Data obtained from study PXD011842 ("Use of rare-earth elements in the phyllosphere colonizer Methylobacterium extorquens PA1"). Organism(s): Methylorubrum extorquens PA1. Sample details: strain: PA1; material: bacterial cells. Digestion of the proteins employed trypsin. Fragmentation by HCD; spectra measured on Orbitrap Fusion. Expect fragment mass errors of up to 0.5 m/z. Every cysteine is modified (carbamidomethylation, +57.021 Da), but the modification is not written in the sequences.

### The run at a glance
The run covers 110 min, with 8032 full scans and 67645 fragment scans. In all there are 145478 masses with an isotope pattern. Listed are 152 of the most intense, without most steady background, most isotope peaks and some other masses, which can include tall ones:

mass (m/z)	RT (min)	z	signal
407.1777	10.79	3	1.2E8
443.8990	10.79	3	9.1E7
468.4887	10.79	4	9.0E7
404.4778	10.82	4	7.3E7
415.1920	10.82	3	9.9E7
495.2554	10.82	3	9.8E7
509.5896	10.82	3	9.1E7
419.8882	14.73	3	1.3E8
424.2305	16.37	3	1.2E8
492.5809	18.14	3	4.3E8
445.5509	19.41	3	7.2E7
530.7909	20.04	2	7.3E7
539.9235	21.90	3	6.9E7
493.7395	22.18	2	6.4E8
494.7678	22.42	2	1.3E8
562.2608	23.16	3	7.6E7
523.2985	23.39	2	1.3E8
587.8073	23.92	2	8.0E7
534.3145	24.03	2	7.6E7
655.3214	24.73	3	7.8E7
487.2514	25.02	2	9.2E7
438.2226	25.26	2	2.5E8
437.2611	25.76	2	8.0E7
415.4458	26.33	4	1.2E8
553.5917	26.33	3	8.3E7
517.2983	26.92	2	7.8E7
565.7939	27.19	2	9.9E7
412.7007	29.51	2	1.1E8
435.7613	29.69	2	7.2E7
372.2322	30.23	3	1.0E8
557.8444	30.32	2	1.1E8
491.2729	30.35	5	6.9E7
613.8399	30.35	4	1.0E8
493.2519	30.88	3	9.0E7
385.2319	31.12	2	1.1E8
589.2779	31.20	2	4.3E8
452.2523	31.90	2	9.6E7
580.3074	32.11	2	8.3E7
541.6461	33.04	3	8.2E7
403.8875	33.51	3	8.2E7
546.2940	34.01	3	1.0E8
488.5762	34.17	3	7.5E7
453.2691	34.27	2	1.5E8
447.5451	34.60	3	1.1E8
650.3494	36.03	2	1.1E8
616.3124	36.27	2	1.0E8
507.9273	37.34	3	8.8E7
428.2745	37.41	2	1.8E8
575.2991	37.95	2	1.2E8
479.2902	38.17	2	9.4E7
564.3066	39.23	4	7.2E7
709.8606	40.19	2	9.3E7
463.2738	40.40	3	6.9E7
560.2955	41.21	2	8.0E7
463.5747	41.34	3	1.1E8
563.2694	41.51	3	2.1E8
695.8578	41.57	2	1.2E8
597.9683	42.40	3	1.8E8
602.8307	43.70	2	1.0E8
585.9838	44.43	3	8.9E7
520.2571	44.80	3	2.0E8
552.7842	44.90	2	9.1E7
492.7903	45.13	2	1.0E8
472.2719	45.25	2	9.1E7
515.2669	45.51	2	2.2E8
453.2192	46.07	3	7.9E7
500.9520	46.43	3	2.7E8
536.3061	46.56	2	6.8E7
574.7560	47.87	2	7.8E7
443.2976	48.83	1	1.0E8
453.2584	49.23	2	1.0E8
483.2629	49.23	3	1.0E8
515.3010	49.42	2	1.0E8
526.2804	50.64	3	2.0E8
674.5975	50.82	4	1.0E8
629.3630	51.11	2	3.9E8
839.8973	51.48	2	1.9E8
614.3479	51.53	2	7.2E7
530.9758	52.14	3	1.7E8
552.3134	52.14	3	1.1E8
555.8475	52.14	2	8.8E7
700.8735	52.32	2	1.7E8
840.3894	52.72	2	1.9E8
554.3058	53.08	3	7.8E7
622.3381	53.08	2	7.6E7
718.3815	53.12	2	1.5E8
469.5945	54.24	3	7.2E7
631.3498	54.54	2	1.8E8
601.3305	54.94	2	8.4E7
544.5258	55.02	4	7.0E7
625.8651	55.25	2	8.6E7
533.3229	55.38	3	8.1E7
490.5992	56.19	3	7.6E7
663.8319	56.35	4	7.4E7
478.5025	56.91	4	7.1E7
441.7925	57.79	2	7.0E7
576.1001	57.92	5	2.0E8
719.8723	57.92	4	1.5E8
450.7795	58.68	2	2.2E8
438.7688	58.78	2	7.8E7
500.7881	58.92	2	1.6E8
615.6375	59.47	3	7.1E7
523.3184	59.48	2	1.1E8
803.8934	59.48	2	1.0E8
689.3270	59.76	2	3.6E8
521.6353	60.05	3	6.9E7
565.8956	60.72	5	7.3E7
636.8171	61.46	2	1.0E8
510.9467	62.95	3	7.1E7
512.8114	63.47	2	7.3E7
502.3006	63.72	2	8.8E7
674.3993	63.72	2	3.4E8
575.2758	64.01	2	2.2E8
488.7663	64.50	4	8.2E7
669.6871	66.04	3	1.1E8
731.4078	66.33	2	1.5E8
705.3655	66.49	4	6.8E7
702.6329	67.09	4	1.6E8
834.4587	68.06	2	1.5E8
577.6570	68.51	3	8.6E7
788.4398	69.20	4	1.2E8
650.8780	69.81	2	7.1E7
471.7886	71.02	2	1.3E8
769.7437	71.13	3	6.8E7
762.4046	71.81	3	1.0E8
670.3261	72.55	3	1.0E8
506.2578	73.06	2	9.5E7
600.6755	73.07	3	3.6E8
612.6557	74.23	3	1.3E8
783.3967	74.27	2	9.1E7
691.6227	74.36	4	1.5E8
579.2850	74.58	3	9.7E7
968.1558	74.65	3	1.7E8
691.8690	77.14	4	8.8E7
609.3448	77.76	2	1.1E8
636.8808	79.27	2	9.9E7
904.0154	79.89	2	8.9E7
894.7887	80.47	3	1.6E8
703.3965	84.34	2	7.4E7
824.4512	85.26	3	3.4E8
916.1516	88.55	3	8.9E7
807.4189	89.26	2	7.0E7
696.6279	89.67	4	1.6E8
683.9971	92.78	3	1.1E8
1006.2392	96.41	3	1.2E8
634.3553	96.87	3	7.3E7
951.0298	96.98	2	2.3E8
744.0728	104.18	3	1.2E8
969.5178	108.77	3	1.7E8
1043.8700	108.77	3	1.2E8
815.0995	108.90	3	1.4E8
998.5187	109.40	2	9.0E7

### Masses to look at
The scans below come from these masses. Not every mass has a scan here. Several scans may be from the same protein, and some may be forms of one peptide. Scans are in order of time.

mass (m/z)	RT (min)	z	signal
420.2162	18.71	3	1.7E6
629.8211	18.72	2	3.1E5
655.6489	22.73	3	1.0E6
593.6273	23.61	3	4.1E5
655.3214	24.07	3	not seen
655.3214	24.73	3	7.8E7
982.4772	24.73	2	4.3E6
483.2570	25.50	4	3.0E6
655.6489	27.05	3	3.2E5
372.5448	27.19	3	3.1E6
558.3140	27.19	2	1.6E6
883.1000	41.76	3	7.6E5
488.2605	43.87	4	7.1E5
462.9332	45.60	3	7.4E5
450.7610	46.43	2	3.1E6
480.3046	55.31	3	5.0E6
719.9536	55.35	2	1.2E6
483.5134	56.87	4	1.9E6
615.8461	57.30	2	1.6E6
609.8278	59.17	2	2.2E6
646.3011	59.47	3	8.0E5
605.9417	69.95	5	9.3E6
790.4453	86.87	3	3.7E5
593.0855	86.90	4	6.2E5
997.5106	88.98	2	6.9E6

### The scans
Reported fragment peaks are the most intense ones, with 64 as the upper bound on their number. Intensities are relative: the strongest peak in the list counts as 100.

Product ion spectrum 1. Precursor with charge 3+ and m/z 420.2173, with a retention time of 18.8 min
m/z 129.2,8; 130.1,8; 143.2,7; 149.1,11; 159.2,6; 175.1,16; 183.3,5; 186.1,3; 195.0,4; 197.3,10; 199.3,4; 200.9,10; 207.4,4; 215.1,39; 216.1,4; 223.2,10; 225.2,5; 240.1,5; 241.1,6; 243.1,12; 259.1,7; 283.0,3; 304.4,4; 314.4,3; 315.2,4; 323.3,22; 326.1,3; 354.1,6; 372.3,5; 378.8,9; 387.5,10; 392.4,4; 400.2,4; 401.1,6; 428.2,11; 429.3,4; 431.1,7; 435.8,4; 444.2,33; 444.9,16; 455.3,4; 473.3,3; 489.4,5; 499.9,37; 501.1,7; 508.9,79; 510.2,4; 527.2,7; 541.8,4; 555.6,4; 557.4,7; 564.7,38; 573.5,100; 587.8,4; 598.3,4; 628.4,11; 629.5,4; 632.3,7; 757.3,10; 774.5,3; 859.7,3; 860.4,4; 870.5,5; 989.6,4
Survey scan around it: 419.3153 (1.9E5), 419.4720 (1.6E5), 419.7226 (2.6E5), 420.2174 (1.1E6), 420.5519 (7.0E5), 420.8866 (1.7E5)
Assignments: y1 +R = 175.1 | y3 2+ +NR = 223.2 | y5 2+ +AE = 323.3 | y6 +E = 774.5 | y6 2+ = 387.5 | y7 2+ +L = 444.2 | y8 2+ +E = 508.9 | y9 2+ +E = 573.5 | b2 +IE = 243.1 | b3 +E = 372.3 | y3-NH3 = 428.2 | y6-NH3 = 757.3 | y6-H2O 2+ = 378.8 | y8-H2O 2+ = 499.9 | b2-H2O = 225.2 | b3-H2O = 354.1 | a2 = 215.1 | y3-NH3 13C = 429.3
Call: IEELEAENRR (99%)

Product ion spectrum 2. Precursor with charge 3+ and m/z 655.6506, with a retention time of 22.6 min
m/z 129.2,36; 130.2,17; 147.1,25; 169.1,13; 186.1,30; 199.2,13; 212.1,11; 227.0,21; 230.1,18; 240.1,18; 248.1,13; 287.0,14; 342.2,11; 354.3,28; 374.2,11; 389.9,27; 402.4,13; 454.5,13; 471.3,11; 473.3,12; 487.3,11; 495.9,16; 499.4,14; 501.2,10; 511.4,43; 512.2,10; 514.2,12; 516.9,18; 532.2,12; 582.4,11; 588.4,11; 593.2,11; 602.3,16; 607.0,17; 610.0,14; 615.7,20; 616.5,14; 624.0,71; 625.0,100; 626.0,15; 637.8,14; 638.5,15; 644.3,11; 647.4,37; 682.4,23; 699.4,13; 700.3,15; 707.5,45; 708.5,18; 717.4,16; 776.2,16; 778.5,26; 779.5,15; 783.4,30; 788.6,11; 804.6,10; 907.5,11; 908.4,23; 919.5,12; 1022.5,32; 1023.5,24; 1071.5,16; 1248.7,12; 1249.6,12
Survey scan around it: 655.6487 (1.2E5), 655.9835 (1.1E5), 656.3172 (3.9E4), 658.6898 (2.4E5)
Assignments: y1 +K = 147.1 | y3 +VQ = 374.2 | y4 +H = 511.4 | y6 +PV = 707.5 | y6 2+ = 354.3 | y7 +A = 778.5 | y7 2+ = 389.9 | y8 +E = 907.5 | y8 2+ = 454.5 | y9 +N[Deamidated] = 1022.5 | y11 +PE = 1248.7 | y11 2+ = 625.0 | y14 2+ +TSN = 776.2 | b2 +AN = 186.1 | b3 +T = 287.0 | b7 = 717.4 | y1-H2O = 129.2 | b2-NH3 = 169.1 | b7-H2O = 699.4 | b7-NH3 = 700.3 | y4 13C = 512.2 | y6 13C = 708.5 | y7 13C = 779.5 | y9 13C = 1023.5 | y11 13C = 1249.6
Call: ANTQTSNPEN[Deamidated]EAPVHVQK (95%)

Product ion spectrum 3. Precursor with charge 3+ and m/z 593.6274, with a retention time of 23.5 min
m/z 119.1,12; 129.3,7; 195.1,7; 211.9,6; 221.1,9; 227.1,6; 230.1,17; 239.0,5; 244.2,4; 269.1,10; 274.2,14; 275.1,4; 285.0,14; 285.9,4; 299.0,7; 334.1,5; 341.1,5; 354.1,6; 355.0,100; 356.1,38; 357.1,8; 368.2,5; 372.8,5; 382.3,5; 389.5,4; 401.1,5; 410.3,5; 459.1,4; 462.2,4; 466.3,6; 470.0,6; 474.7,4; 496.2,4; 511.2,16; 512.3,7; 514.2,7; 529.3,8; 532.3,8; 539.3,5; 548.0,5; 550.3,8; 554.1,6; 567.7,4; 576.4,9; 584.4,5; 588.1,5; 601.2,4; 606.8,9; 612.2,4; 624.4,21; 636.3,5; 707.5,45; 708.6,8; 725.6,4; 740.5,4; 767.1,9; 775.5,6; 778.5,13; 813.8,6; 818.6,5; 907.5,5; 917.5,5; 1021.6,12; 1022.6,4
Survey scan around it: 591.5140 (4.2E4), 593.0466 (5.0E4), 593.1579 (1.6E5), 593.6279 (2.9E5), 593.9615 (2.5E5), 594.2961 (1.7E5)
Relative to scan 2, this peptide measures about 186.07 Da lighter. The peaks in common include that scan's y6, y7 and y8.
Assignments: y6 = 707.5 | y7 +A = 778.5 | y8 +E = 907.5 | y9 +N = 1021.6 | y11 2+ +PE = 624.4 | y14 2+ +TSN = 775.5 | b2 +TQ = 230.1 | b5 +TSN = 532.3 | b5-H2O = 514.2 | y9 2+ or y4 = 511.2 | y6 13C = 708.6 | y9 13C = 1022.6
Call: TQTSNPENEAPVHVQK (99%)

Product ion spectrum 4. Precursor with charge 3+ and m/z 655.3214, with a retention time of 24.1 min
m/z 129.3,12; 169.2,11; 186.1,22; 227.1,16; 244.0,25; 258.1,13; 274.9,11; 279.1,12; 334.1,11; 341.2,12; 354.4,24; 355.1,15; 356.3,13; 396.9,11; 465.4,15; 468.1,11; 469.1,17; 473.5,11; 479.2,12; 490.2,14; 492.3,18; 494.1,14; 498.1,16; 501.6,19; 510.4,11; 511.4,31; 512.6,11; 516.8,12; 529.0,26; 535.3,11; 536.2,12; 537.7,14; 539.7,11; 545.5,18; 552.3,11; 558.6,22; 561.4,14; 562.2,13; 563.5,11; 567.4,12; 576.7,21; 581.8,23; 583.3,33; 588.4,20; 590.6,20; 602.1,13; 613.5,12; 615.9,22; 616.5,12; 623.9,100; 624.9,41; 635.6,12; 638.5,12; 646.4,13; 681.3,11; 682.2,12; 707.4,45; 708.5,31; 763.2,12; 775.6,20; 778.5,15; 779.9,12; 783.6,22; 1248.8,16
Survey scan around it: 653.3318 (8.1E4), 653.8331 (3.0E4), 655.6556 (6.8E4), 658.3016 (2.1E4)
Against scan 2, this peptide measures about 0.99 Da lighter. Recurring here: that scan's b2, y6, y6 2+ and y7.
Assignments: y6 = 707.4 | y6 2+ = 354.4 | y7 +A = 778.5 | y11 2+ = 623.9 | y12 2+ +N = 681.3 | y14 2+ +TS = 775.6 | b2 +AN = 186.1 | y2-NH3 = 258.1 | b2-NH3 = 169.2 | y4 or y9 2+ = 511.4
Call: ANTQTSNPENEAPVHVQK (90%)

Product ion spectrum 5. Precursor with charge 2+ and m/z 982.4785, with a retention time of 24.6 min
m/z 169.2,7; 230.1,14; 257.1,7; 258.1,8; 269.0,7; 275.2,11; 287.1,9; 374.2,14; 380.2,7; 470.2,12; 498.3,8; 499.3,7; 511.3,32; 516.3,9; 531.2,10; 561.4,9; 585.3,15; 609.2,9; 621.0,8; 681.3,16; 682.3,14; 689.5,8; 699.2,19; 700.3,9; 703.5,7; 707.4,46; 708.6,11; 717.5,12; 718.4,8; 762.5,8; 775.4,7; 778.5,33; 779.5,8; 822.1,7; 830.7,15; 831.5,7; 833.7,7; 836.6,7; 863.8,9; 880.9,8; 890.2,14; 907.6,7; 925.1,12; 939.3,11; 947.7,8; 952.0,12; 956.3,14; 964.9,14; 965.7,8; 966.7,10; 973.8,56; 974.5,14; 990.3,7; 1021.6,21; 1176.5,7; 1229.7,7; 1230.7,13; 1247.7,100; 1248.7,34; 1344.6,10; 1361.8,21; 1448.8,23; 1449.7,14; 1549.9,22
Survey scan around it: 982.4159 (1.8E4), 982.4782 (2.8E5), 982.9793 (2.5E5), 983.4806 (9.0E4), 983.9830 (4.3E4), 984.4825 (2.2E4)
Same neutral mass as scan 4, in a different charge state and at about the same time. The peaks in common include scan 4's y6, y7, y12 2+ and y14 2+.
Assignments: y2 +QK = 275.2 | y3 +V = 374.2 | y4 +H = 511.3 | y6 +PV = 707.4 | y7 +A = 778.5 | y8 +E = 907.6 | y9 +N = 1021.6 | y11 +PE = 1247.7 | y12 +N = 1361.8 | y12 2+ = 681.3 | y13 +S = 1448.8 | y14 +T = 1549.9 | y14 2+ = 775.4 | y16 2+ +TQ = 890.2 | b3 +ANT = 287.1 | b5 +QT = 516.3 | b7 +SN = 717.5 | y2-H2O = 257.1 | y2-NH3 = 258.1 | y11-NH3 = 1230.7 | y12-NH3 = 1344.6 | y16-H2O 2+ = 880.9 | b2-NH3 = 169.2 | b5-H2O = 498.3 | b6-H2O = 585.3 | b7-H2O = 699.2 | prec-H2O 2+ = 973.8 | y6 13C = 708.6 | y7 13C = 779.5 | y11 13C = 1248.7 | y13 13C = 1449.7
Call: ANTQTSNPENEAPVHVQK (99%)

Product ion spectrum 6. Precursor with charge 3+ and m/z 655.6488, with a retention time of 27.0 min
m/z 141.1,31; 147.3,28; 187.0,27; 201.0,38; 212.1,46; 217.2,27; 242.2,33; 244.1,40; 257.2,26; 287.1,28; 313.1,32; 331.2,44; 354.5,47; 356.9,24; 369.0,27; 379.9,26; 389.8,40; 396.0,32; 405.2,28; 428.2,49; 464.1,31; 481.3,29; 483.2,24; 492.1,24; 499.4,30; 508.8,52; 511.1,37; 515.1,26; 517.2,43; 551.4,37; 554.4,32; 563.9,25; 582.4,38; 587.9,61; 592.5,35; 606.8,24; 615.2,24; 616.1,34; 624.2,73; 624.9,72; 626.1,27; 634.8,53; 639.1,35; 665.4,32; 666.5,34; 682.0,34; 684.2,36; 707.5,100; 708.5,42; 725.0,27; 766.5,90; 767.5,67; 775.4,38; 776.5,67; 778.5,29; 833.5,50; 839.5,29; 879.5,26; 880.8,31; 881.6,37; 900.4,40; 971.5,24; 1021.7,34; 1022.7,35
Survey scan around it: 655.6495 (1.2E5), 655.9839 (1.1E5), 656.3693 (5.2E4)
Same precursor as scan 2, but 4 min later. A modification may sit on another residue here, which would move the fragments between the two sites. Recurring here: scan 2's y1, y6 and y7.
Assignments: y1 +K = 147.3 | y6 = 707.5 | y7 +A = 778.5 | y9 +NE = 1021.7 | y11 2+ +PE = 624.2 | y13 2+ +SN = 725.0 | y14 2+ +T = 775.4 | y15 2+ +Q = 839.5 | b2 +AN[Deamidated] = 187.0 | b5 +TQT = 517.2 | y2-H2O = 257.2 | y11-H2O 2+ = 615.2 | y4 or y9 2+ = 511.1 | y6 13C = 708.5
Call: AN[Deamidated]TQTSNPENEAPVHVQK (95%)

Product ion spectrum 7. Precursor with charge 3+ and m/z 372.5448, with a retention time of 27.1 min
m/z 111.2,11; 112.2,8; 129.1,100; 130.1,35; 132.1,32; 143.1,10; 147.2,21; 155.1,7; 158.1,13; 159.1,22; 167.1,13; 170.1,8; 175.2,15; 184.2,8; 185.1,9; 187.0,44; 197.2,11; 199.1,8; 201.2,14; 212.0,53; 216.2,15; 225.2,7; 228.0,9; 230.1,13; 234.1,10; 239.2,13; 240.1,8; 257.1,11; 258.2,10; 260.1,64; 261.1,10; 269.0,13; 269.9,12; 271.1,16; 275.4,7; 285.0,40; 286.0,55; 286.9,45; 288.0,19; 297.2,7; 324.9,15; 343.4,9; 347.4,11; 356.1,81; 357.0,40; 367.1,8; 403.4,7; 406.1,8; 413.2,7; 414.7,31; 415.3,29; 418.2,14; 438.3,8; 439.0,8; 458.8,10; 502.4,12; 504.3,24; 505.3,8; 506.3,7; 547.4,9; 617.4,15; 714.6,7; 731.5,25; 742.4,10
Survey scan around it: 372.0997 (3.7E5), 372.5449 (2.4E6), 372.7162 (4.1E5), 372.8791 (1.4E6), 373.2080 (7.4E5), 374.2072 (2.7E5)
Assignments: y1 +K = 147.2 | y3 +QK = 403.4 | y4 +T = 504.3 | y5 +I = 617.4 | y6 +N = 731.5 | y7 2+ +P = 414.7 | y1-H2O = 129.1 | b3-H2O = 367.1 | a2 = 260.1 | immonium W = 159.1 | y4 13C = 505.3
Call: TWPNITQKK (98%)

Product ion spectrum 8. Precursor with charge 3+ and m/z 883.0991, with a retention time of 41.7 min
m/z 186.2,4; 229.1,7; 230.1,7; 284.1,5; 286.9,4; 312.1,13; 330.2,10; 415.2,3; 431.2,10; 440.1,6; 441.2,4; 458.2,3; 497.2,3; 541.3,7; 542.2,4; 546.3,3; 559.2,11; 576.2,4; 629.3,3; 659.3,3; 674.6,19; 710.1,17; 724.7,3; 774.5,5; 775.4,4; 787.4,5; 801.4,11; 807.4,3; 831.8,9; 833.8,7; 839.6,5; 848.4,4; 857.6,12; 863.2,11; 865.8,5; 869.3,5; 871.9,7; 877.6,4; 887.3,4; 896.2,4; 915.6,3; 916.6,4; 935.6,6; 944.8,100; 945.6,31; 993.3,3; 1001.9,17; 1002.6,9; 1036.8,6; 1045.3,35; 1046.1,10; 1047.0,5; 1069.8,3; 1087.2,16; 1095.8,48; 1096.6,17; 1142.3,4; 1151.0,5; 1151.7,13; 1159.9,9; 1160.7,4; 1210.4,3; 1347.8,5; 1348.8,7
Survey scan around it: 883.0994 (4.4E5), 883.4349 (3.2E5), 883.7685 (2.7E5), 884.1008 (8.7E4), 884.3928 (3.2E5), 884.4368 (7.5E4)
Assignments: y4 = 431.2 | y5 +D = 546.3 | y6 +L = 659.3 | y7 +K = 787.4 | y8 +Q = 915.6 | y10 +HV = 1151.7 | y12 +PV = 1347.8 | y12 2+ = 674.6 | y13 2+ +A = 710.1 | y14 2+ +E = 774.5 | y15 2+ +N = 831.8 | y17 2+ +PE = 944.8 | y18 2+ +N = 1001.9 | y19 2+ +S = 1045.3 | y20 2+ +T = 1095.8 | y21 2+ +Q = 1159.9 | b2 +[Carbamyl]-AN = 229.1 | b3 +T = 330.2 | b4 +Q = 458.2 | b5 +T = 559.2 | b3-H2O = 312.1 | b4-H2O = 440.1 | b5-H2O = 541.3 | b6-NH3 = 629.3 | y22-H2O 3+ or y22-NH3 3+ = 801.4
Call: [Carbamyl]-ANTQTSNPENEAPVHVQKLDAQGR (85%) / anything else (15%)

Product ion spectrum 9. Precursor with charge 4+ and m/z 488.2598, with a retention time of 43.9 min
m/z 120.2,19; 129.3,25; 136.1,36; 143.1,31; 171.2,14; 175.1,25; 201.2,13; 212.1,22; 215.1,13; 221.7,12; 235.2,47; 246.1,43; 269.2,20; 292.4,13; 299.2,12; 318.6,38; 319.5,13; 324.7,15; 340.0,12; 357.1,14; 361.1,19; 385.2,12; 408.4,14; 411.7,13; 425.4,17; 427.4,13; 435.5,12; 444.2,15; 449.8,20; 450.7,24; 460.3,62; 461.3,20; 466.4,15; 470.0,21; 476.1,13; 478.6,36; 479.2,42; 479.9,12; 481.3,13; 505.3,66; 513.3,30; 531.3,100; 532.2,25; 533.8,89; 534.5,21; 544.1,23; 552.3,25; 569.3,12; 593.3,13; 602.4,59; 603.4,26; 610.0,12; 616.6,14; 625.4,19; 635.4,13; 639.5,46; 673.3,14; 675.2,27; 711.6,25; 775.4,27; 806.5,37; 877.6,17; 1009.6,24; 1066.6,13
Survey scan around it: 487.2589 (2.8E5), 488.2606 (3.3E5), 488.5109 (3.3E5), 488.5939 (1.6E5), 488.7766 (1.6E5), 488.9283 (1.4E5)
Assignments: y1 +R = 175.1 | y2 +A = 246.1 | y4 +TI = 460.3 | y5 +A = 531.3 | y6 +A = 602.4 | y7 +A = 673.3 | b3 2+ +KPD = 171.2 | b5 +HF = 625.4 | b8 2+ +LEA = 470.0 | b9 +A = 1009.6 | b9 2+ = 505.3 | b10 +G = 1066.6 | b10 2+ = 533.8 | b12 2+ +PN = 639.5 | b13 2+ +A = 675.2 | y5-H2O = 513.3 | immonium F = 120.2 | y4 13C = 461.3 | y5 13C = 532.2 | y6 13C = 603.4
Call: KPDHFLEAAGPNAAATIAR (99%)

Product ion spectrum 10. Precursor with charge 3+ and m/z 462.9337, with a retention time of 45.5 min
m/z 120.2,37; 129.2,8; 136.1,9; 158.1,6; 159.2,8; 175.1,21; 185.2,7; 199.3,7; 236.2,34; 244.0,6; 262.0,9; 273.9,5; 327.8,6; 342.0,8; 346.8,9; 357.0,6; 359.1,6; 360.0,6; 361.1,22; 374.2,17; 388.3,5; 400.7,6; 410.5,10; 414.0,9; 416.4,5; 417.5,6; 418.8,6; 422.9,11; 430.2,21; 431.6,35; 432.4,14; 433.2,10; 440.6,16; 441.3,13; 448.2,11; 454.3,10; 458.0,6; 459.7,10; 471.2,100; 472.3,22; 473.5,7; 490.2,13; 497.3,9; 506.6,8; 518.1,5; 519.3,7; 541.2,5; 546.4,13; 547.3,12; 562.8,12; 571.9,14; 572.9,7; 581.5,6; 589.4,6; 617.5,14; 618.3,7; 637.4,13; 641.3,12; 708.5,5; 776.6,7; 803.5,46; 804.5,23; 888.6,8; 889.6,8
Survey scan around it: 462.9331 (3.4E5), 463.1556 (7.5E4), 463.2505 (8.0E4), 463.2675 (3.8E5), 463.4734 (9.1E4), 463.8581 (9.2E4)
Assignments: y1 +R = 175.1 | y3 +AQ = 374.2 | y4 +P = 471.2 | y4 2+ = 236.2 | y6 +GL = 641.3 | b4 = 546.4 | b5 +A = 617.5 | b7 +EG = 803.5 | y1-NH3 = 158.1 | y4-NH3 = 454.3 | a1 = 129.2 | a5 = 589.4 | immonium Y = 136.1 | y4 13C = 472.3 | b5 13C = 618.3 | b7 13C = 804.5
Call: RYLLAEGLPAQR (99%)

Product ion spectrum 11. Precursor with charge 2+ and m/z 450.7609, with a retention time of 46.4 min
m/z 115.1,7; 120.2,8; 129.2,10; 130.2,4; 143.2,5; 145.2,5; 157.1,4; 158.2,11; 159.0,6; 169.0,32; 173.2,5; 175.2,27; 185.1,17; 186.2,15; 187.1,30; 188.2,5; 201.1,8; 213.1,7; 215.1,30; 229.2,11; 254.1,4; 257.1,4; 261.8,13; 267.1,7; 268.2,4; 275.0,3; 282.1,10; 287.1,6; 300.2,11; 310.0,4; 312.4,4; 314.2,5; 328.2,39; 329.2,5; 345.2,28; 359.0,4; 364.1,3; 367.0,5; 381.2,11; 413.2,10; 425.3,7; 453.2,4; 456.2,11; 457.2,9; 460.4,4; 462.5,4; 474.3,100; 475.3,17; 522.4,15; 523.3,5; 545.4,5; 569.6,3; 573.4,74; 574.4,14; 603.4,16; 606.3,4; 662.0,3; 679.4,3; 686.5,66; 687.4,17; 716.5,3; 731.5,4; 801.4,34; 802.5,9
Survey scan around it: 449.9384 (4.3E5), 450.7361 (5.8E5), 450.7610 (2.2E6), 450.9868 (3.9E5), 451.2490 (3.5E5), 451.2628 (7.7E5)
Assignments: y1 +R = 175.2 | y3 +AV = 345.2 | y4 +E = 474.3 | y5 +V = 573.4 | y6 +L = 686.5 | y7 +D = 801.4 | b2 +VD = 215.1 | b3 +L = 328.2 | y1-H2O = 157.1 | y1-NH3 = 158.2 | y4-H2O = 456.2 | a2 = 187.1 | a3 = 300.2 | y4 13C = 475.3 | y5 13C = 574.4 | y6 13C = 687.4 | y7 13C = 802.5
Call: VDLVEAVR (99%)

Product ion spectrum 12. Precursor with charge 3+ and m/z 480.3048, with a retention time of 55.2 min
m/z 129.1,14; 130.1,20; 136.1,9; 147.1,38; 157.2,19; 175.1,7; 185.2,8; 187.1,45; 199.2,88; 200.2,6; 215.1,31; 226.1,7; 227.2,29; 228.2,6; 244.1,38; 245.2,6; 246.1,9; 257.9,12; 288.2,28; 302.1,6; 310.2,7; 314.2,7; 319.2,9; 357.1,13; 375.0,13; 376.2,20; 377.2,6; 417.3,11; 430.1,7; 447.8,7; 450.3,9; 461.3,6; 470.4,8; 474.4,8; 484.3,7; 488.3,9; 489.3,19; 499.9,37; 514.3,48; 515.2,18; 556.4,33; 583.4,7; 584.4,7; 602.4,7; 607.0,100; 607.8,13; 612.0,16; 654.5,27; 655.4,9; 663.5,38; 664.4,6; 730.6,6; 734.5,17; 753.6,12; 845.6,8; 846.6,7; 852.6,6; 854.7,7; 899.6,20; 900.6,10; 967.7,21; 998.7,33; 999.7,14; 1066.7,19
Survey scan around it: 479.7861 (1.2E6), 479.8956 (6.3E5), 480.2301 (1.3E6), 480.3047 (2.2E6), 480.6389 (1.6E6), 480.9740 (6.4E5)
Assignments: y1 +K = 147.1 | y2 +V = 246.1 | y4 +EL = 488.3 | y8 = 899.6 | y8 2+ = 450.3 | y9 +V = 998.7 | y9 2+ = 499.9 | y10 2+ +L = 556.4 | y11 2+ +T = 607.0 | y12 2+ +L = 663.5 | b2 +IL = 227.2 | b8 = 854.7 | y1-H2O = 129.1 | y1-NH3 = 130.1 | y4-H2O = 470.4 | y12-H2O 2+ = 654.5 | b3-H2O = 310.2 | a2 = 199.2 | prec-H2O 3+ = 474.4 | y8 13C = 900.6 | y9 13C = 999.7
Call: ILTLVGTRPELVK (98%)

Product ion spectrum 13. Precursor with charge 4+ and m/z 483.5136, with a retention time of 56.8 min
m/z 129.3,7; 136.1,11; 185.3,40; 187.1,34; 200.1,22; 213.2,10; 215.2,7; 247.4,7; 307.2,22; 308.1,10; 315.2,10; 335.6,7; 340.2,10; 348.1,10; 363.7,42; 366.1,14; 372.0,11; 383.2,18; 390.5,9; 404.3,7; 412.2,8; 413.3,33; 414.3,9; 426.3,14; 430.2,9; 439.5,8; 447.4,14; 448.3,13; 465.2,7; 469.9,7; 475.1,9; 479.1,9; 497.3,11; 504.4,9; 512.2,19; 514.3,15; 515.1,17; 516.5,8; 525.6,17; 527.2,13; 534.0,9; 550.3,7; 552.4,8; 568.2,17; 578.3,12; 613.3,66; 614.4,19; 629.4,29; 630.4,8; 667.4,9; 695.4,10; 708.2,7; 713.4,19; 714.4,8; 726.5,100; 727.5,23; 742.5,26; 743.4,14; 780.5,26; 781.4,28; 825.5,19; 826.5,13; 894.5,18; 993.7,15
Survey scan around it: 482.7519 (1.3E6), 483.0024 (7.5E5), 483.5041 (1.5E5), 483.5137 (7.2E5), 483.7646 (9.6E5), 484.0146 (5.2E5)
Assignments: y3 +HAR = 383.2 | y4 +E = 512.2 | y5 +T = 613.3 | y5 2+ = 307.2 | y6 +L = 726.5 | y6 2+ = 363.7 | y7 +V = 825.5 | y7 2+ = 413.3 | y8 2+ +L = 469.9 | y9 2+ +N = 527.2 | b2 +VI = 213.2 | b4 +DH = 465.2 | b5 +L = 578.3 | b7 +SD = 780.5 | b9 +VN = 993.7 | b9 2+ = 497.3 | a2 = 185.3 | prec-H2O 4+ = 479.1 | y5 13C = 614.4 | y6 13C = 727.5
Call: VIDHLSDVNLVLTEHAR (99%)

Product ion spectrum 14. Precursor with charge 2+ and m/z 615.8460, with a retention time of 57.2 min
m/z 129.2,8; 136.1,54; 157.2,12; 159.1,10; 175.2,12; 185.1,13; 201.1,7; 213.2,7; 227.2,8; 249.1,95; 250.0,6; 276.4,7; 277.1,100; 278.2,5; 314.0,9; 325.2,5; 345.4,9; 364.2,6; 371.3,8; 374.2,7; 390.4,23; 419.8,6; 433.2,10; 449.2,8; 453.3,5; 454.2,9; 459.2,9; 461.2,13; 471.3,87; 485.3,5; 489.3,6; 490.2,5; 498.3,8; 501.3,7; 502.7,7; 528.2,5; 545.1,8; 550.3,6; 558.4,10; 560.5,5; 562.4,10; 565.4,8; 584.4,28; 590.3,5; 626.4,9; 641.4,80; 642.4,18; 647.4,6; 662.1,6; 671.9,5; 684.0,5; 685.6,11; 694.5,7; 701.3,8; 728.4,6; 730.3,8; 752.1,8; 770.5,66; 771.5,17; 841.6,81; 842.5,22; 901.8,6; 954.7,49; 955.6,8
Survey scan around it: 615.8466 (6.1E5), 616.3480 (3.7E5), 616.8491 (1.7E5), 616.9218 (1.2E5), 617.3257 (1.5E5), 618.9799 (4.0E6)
Against scan 10, this peptide measures about 156.10 Da lighter. Recurring here: scan 10's y1, y3, y4 and y6. Moved by the same mass: that scan's b4 to 390.4 (b3 here), b5 to 461.2 (b4 here), b7 to 647.4 (b6 here).
Assignments: y1 +R = 175.2 | y3 +AQ = 374.2 | y4 +P = 471.3 | y5 +L = 584.4 | y6 +G = 641.4 | y7 +E = 770.5 | y8 +A = 841.6 | y9 +L = 954.7 | b2 +YL = 277.1 | b3 +L = 390.4 | b4 +A = 461.2 | b5 +E = 590.3 | b6 +G = 647.4 | y1-H2O = 157.2 | y4-H2O = 453.3 | y4-NH3 = 454.2 | a2 = 249.1 | a4 = 433.2 | a5 = 562.4 | y6 13C = 642.4 | y7 13C = 771.5 | y8 13C = 842.5 | y9 13C = 955.6
Call: YLLAEGLPAQR (99%)

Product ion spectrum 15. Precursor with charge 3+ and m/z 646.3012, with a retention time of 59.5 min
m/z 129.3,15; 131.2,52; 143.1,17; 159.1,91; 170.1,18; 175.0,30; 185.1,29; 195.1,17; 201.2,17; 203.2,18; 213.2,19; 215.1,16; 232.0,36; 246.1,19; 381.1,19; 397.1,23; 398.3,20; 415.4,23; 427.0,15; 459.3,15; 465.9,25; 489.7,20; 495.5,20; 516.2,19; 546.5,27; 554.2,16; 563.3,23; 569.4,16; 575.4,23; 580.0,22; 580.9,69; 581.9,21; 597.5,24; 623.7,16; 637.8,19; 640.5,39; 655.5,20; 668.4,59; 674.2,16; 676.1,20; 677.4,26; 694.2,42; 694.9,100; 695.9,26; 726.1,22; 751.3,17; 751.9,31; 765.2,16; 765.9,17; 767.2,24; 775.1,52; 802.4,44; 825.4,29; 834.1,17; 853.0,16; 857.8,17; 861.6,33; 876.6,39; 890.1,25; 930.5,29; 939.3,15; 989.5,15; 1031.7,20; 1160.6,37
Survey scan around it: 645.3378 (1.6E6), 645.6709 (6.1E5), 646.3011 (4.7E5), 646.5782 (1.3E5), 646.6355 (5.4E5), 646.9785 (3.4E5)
Assignments: y1 +R = 175.0 | y2 +G = 232.0 | y5 +HLD = 597.5 | y6 +A = 668.4 | y8 +YV = 930.5 | y8 2+ = 465.9 | y9 +T = 1031.7 | y9 2+ = 516.2 | y10 +E = 1160.6 | y10 2+ = 580.9 | y12 2+ +SV = 674.2 | y14 2+ +SD = 775.1 | y15 2+ +T = 825.4 | y16 2+ +E = 890.1 | b2 +SA = 159.1 | y2-NH3 = 215.1 | a2 = 131.2 | prec-H2O 3+ = 640.5
Call: SAETSDSVETYVAHLDGR (99%)

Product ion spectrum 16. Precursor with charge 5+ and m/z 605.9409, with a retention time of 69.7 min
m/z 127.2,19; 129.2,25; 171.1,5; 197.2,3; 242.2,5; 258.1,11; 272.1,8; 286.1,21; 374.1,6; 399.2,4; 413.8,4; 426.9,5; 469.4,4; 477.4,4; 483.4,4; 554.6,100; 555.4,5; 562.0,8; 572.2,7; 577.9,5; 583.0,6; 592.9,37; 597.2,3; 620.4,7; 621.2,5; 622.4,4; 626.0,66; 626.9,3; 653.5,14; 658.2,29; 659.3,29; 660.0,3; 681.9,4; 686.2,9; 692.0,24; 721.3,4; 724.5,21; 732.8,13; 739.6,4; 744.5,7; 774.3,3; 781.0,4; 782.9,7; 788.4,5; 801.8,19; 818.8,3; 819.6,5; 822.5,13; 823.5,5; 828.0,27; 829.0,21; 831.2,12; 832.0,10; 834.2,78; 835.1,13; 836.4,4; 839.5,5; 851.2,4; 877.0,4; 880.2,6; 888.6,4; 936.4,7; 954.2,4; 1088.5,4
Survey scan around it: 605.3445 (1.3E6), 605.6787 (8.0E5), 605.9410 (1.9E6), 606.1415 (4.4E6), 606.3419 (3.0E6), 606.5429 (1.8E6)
Assignments: y9 2+ = 562.0 | y12 2+ +PVE = 724.5 | y14 2+ +GR = 831.2 | y14 3+ = 554.6 | y15 3+ +N[Deamidated] = 592.9 | y18 3+ +VVV = 692.0 | y22 3+ = 801.8 | y23 3+ +P = 834.2 | b2 +VW = 286.1 | b3 +I = 399.2 | b8 2+ = 426.9 | b9 2+ +T = 477.4 | a2 = 258.1 | a6 = 653.5 | b12 2+ or y16 3+ = 626.0 | y14-NH3 2+ or y14-H2O 2+ = 822.5
Call: VWIKPGNGTVVVN[Deamidated]GRPVETYFARPVLR (60%) / VWIKPGN[Deamidated]GTVVVNGRPVETYFARPVLR (25%) / anything else (15%)
The site of the modification is ambiguous.

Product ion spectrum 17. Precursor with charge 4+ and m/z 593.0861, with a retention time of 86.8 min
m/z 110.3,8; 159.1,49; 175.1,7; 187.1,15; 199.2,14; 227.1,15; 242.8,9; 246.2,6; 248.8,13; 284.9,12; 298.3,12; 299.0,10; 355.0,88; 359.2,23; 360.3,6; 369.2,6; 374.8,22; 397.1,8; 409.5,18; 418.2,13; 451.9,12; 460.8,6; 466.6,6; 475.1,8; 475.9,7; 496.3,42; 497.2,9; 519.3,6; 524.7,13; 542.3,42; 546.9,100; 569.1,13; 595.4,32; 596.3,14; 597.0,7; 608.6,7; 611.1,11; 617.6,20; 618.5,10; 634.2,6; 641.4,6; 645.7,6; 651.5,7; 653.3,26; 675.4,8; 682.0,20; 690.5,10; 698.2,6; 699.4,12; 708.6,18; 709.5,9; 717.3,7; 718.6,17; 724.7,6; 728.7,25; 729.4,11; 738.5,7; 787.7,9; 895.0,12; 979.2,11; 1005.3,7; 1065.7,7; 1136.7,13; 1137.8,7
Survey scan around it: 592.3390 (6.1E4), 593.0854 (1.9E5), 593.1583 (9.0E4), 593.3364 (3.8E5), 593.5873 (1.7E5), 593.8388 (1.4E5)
Assignments: y1 +R = 175.1 | y2 +A = 246.2 | y3 +L = 359.2 | y4 +H = 496.3 | y4 2+ = 248.8 | y5 +V = 595.4 | y5 2+ = 298.3 | y6 +L = 708.6 | y6 2+ = 355.0 | y9 +DEL = 1065.7 | y10 +A = 1136.7 | y10 2+ = 569.1 | y12 2+ +LV = 675.4 | y13 2+ +S = 718.6 | y17 3+ = 634.2 | y18 2+ +G = 979.2 | y20 3+ +PE = 728.7 | b2 +SV = 187.1 | b12 2+ = 617.6 | a2 = 159.1 | b13 2+ or y18 3+ = 653.3 | y3 13C = 360.3 | y4 13C = 497.2 | y5 13C = 596.3 | y6 13C = 709.5 | y10 13C = 1137.8
Call: SVPEGITLHSLVADELLVHLAR (99%)

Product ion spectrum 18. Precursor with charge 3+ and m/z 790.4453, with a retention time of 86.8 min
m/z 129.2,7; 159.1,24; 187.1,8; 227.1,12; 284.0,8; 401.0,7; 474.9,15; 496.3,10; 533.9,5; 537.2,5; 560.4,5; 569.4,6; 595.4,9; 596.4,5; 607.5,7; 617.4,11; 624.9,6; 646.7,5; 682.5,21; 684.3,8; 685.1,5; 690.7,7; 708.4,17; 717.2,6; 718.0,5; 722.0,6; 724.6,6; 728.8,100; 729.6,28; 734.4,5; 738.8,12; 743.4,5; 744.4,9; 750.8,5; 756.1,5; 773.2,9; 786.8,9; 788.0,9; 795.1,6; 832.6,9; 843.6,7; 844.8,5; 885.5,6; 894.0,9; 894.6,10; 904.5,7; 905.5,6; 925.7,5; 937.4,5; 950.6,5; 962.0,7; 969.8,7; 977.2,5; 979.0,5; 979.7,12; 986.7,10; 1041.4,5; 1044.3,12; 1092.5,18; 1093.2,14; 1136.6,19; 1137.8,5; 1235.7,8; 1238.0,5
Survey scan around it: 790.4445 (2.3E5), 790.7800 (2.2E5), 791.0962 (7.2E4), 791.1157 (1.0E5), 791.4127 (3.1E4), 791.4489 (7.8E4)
The same neutral mass as scan 17, at another charge and at about the same time. Recurring here: that scan's b2, b12 2+, y4, y5, y6, y10, y18 2+ and y20 3+.
Assignments: y4 = 496.3 | y5 +V = 595.4 | y6 +L = 708.4 | y10 = 1136.6 | y11 +V = 1235.7 | y14 2+ +HSL = 786.8 | y15 2+ +L = 843.6 | y16 2+ +T = 894.0 | y18 2+ +GI = 979.0 | y20 2+ +PE = 1092.5 | y20 3+ = 728.8 | b2 +SV = 187.1 | b7 = 684.3 | b12 2+ = 617.4 | b18 2+ = 937.4 | a2 = 159.1 | y10 13C = 1137.8
Call: SVPEGITLHSLVADELLVHLAR (99%)

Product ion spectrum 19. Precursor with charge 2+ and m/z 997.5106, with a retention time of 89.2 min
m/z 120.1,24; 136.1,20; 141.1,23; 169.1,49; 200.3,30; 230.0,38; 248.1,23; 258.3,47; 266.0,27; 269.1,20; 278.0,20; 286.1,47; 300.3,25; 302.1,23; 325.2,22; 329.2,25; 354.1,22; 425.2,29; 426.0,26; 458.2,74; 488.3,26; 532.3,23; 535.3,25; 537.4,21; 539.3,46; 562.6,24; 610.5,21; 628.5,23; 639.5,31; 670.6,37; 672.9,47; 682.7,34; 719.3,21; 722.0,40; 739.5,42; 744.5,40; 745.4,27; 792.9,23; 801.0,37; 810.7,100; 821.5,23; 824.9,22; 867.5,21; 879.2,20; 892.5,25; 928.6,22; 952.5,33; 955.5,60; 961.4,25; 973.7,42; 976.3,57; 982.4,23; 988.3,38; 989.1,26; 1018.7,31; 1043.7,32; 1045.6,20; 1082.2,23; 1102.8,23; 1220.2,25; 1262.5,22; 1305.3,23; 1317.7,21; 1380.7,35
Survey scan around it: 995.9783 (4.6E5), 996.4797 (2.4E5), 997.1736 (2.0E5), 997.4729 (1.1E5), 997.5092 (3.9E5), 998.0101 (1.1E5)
Assignments: no assignments
Call: none found

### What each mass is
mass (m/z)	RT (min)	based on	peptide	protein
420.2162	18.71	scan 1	IEELEAENRR	histidine kinase (A0A2N9AQJ6)
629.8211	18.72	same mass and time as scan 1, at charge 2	IEELEAENRR	histidine kinase (A0A2N9AQJ6)
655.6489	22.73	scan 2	ANTQTSNPEN[Deamidated]EAPVHVQK	rpsI
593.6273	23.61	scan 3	TQTSNPENEAPVHVQK	rpsI
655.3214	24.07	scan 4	ANTQTSNPENEAPVHVQK	rpsI
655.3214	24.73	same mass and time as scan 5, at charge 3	ANTQTSNPENEAPVHVQK	rpsI
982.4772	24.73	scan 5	ANTQTSNPENEAPVHVQK	rpsI
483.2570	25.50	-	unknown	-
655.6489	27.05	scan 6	AN[Deamidated]TQTSNPENEAPVHVQK	rpsI
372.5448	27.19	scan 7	TWPNITQKK	Ferredoxin (A0AAX3WCB5)
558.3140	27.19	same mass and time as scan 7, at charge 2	TWPNITQKK	Ferredoxin (A0AAX3WCB5)
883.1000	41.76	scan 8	[Carbamyl]-ANTQTSNPENEAPVHVQKLDAQGR	rpsI
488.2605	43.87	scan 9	KPDHFLEAAGPNAAATIAR	UDP-N-acetylglucosamine 2-epimerase (A0A2N9ALI2)
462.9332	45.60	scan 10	RYLLAEGLPAQR	UDP-N-acetylglucosamine 2-epimerase (A0A2N9ALI2)
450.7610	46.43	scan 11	VDLVEAVR	UDP-N-acetylglucosamine 2-epimerase (A0A2N9ALI2)
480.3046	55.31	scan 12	ILTLVGTRPELVK	UDP-N-acetylglucosamine 2-epimerase (A0A2N9ALI2)
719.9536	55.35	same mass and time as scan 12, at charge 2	ILTLVGTRPELVK	UDP-N-acetylglucosamine 2-epimerase (A0A2N9ALI2)
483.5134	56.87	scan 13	VIDHLSDVNLVLTEHAR	UDP-N-acetylglucosamine 2-epimerase (A0A2N9ALI2)
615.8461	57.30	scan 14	YLLAEGLPAQR	UDP-N-acetylglucosamine 2-epimerase (A0A2N9ALI2)
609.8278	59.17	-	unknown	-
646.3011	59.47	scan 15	SAETSDSVETYVAHLDGR	histidine kinase (A0A2N9AQJ6)
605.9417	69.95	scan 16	VWIKPGNGTVVVN[Deamidated]GRPVETYFARPVLR (site uncertain)	rpsI
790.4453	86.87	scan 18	SVPEGITLHSLVADELLVHLAR	histidine kinase (A0A2N9AQJ6)
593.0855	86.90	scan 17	SVPEGITLHSLVADELLVHLAR	histidine kinase (A0A2N9AQJ6)
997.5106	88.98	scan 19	unknown	-

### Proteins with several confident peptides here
- Scans 1, 15, 17 and 18: 3 peptides of histidine kinase (TK0001_3029, A0A2N9AQJ6, Methylorubrum extorquens). These scans cover residues 10-19, 51-68 and 82-103 of its 234 residues.
- Scans 2, 3, 4, 5, 6, 8 and 16: 4 peptides of Small ribosomal subunit protein uS9 (rpsI, A9W606, Methylorubrum extorquens). These scans cover residues 13-36 and 50-76 of its 161 residues.
- Scans 9, 10, 11, 12, 13 and 14: 6 peptides of UDP-N-acetylglucosamine 2-epimerase (TK0001_1609, A0A2N9ALI2, Methylorubrum extorquens). These scans cover residues 4-16, 55-73, 134-162 and 321-328 of its 378 residues.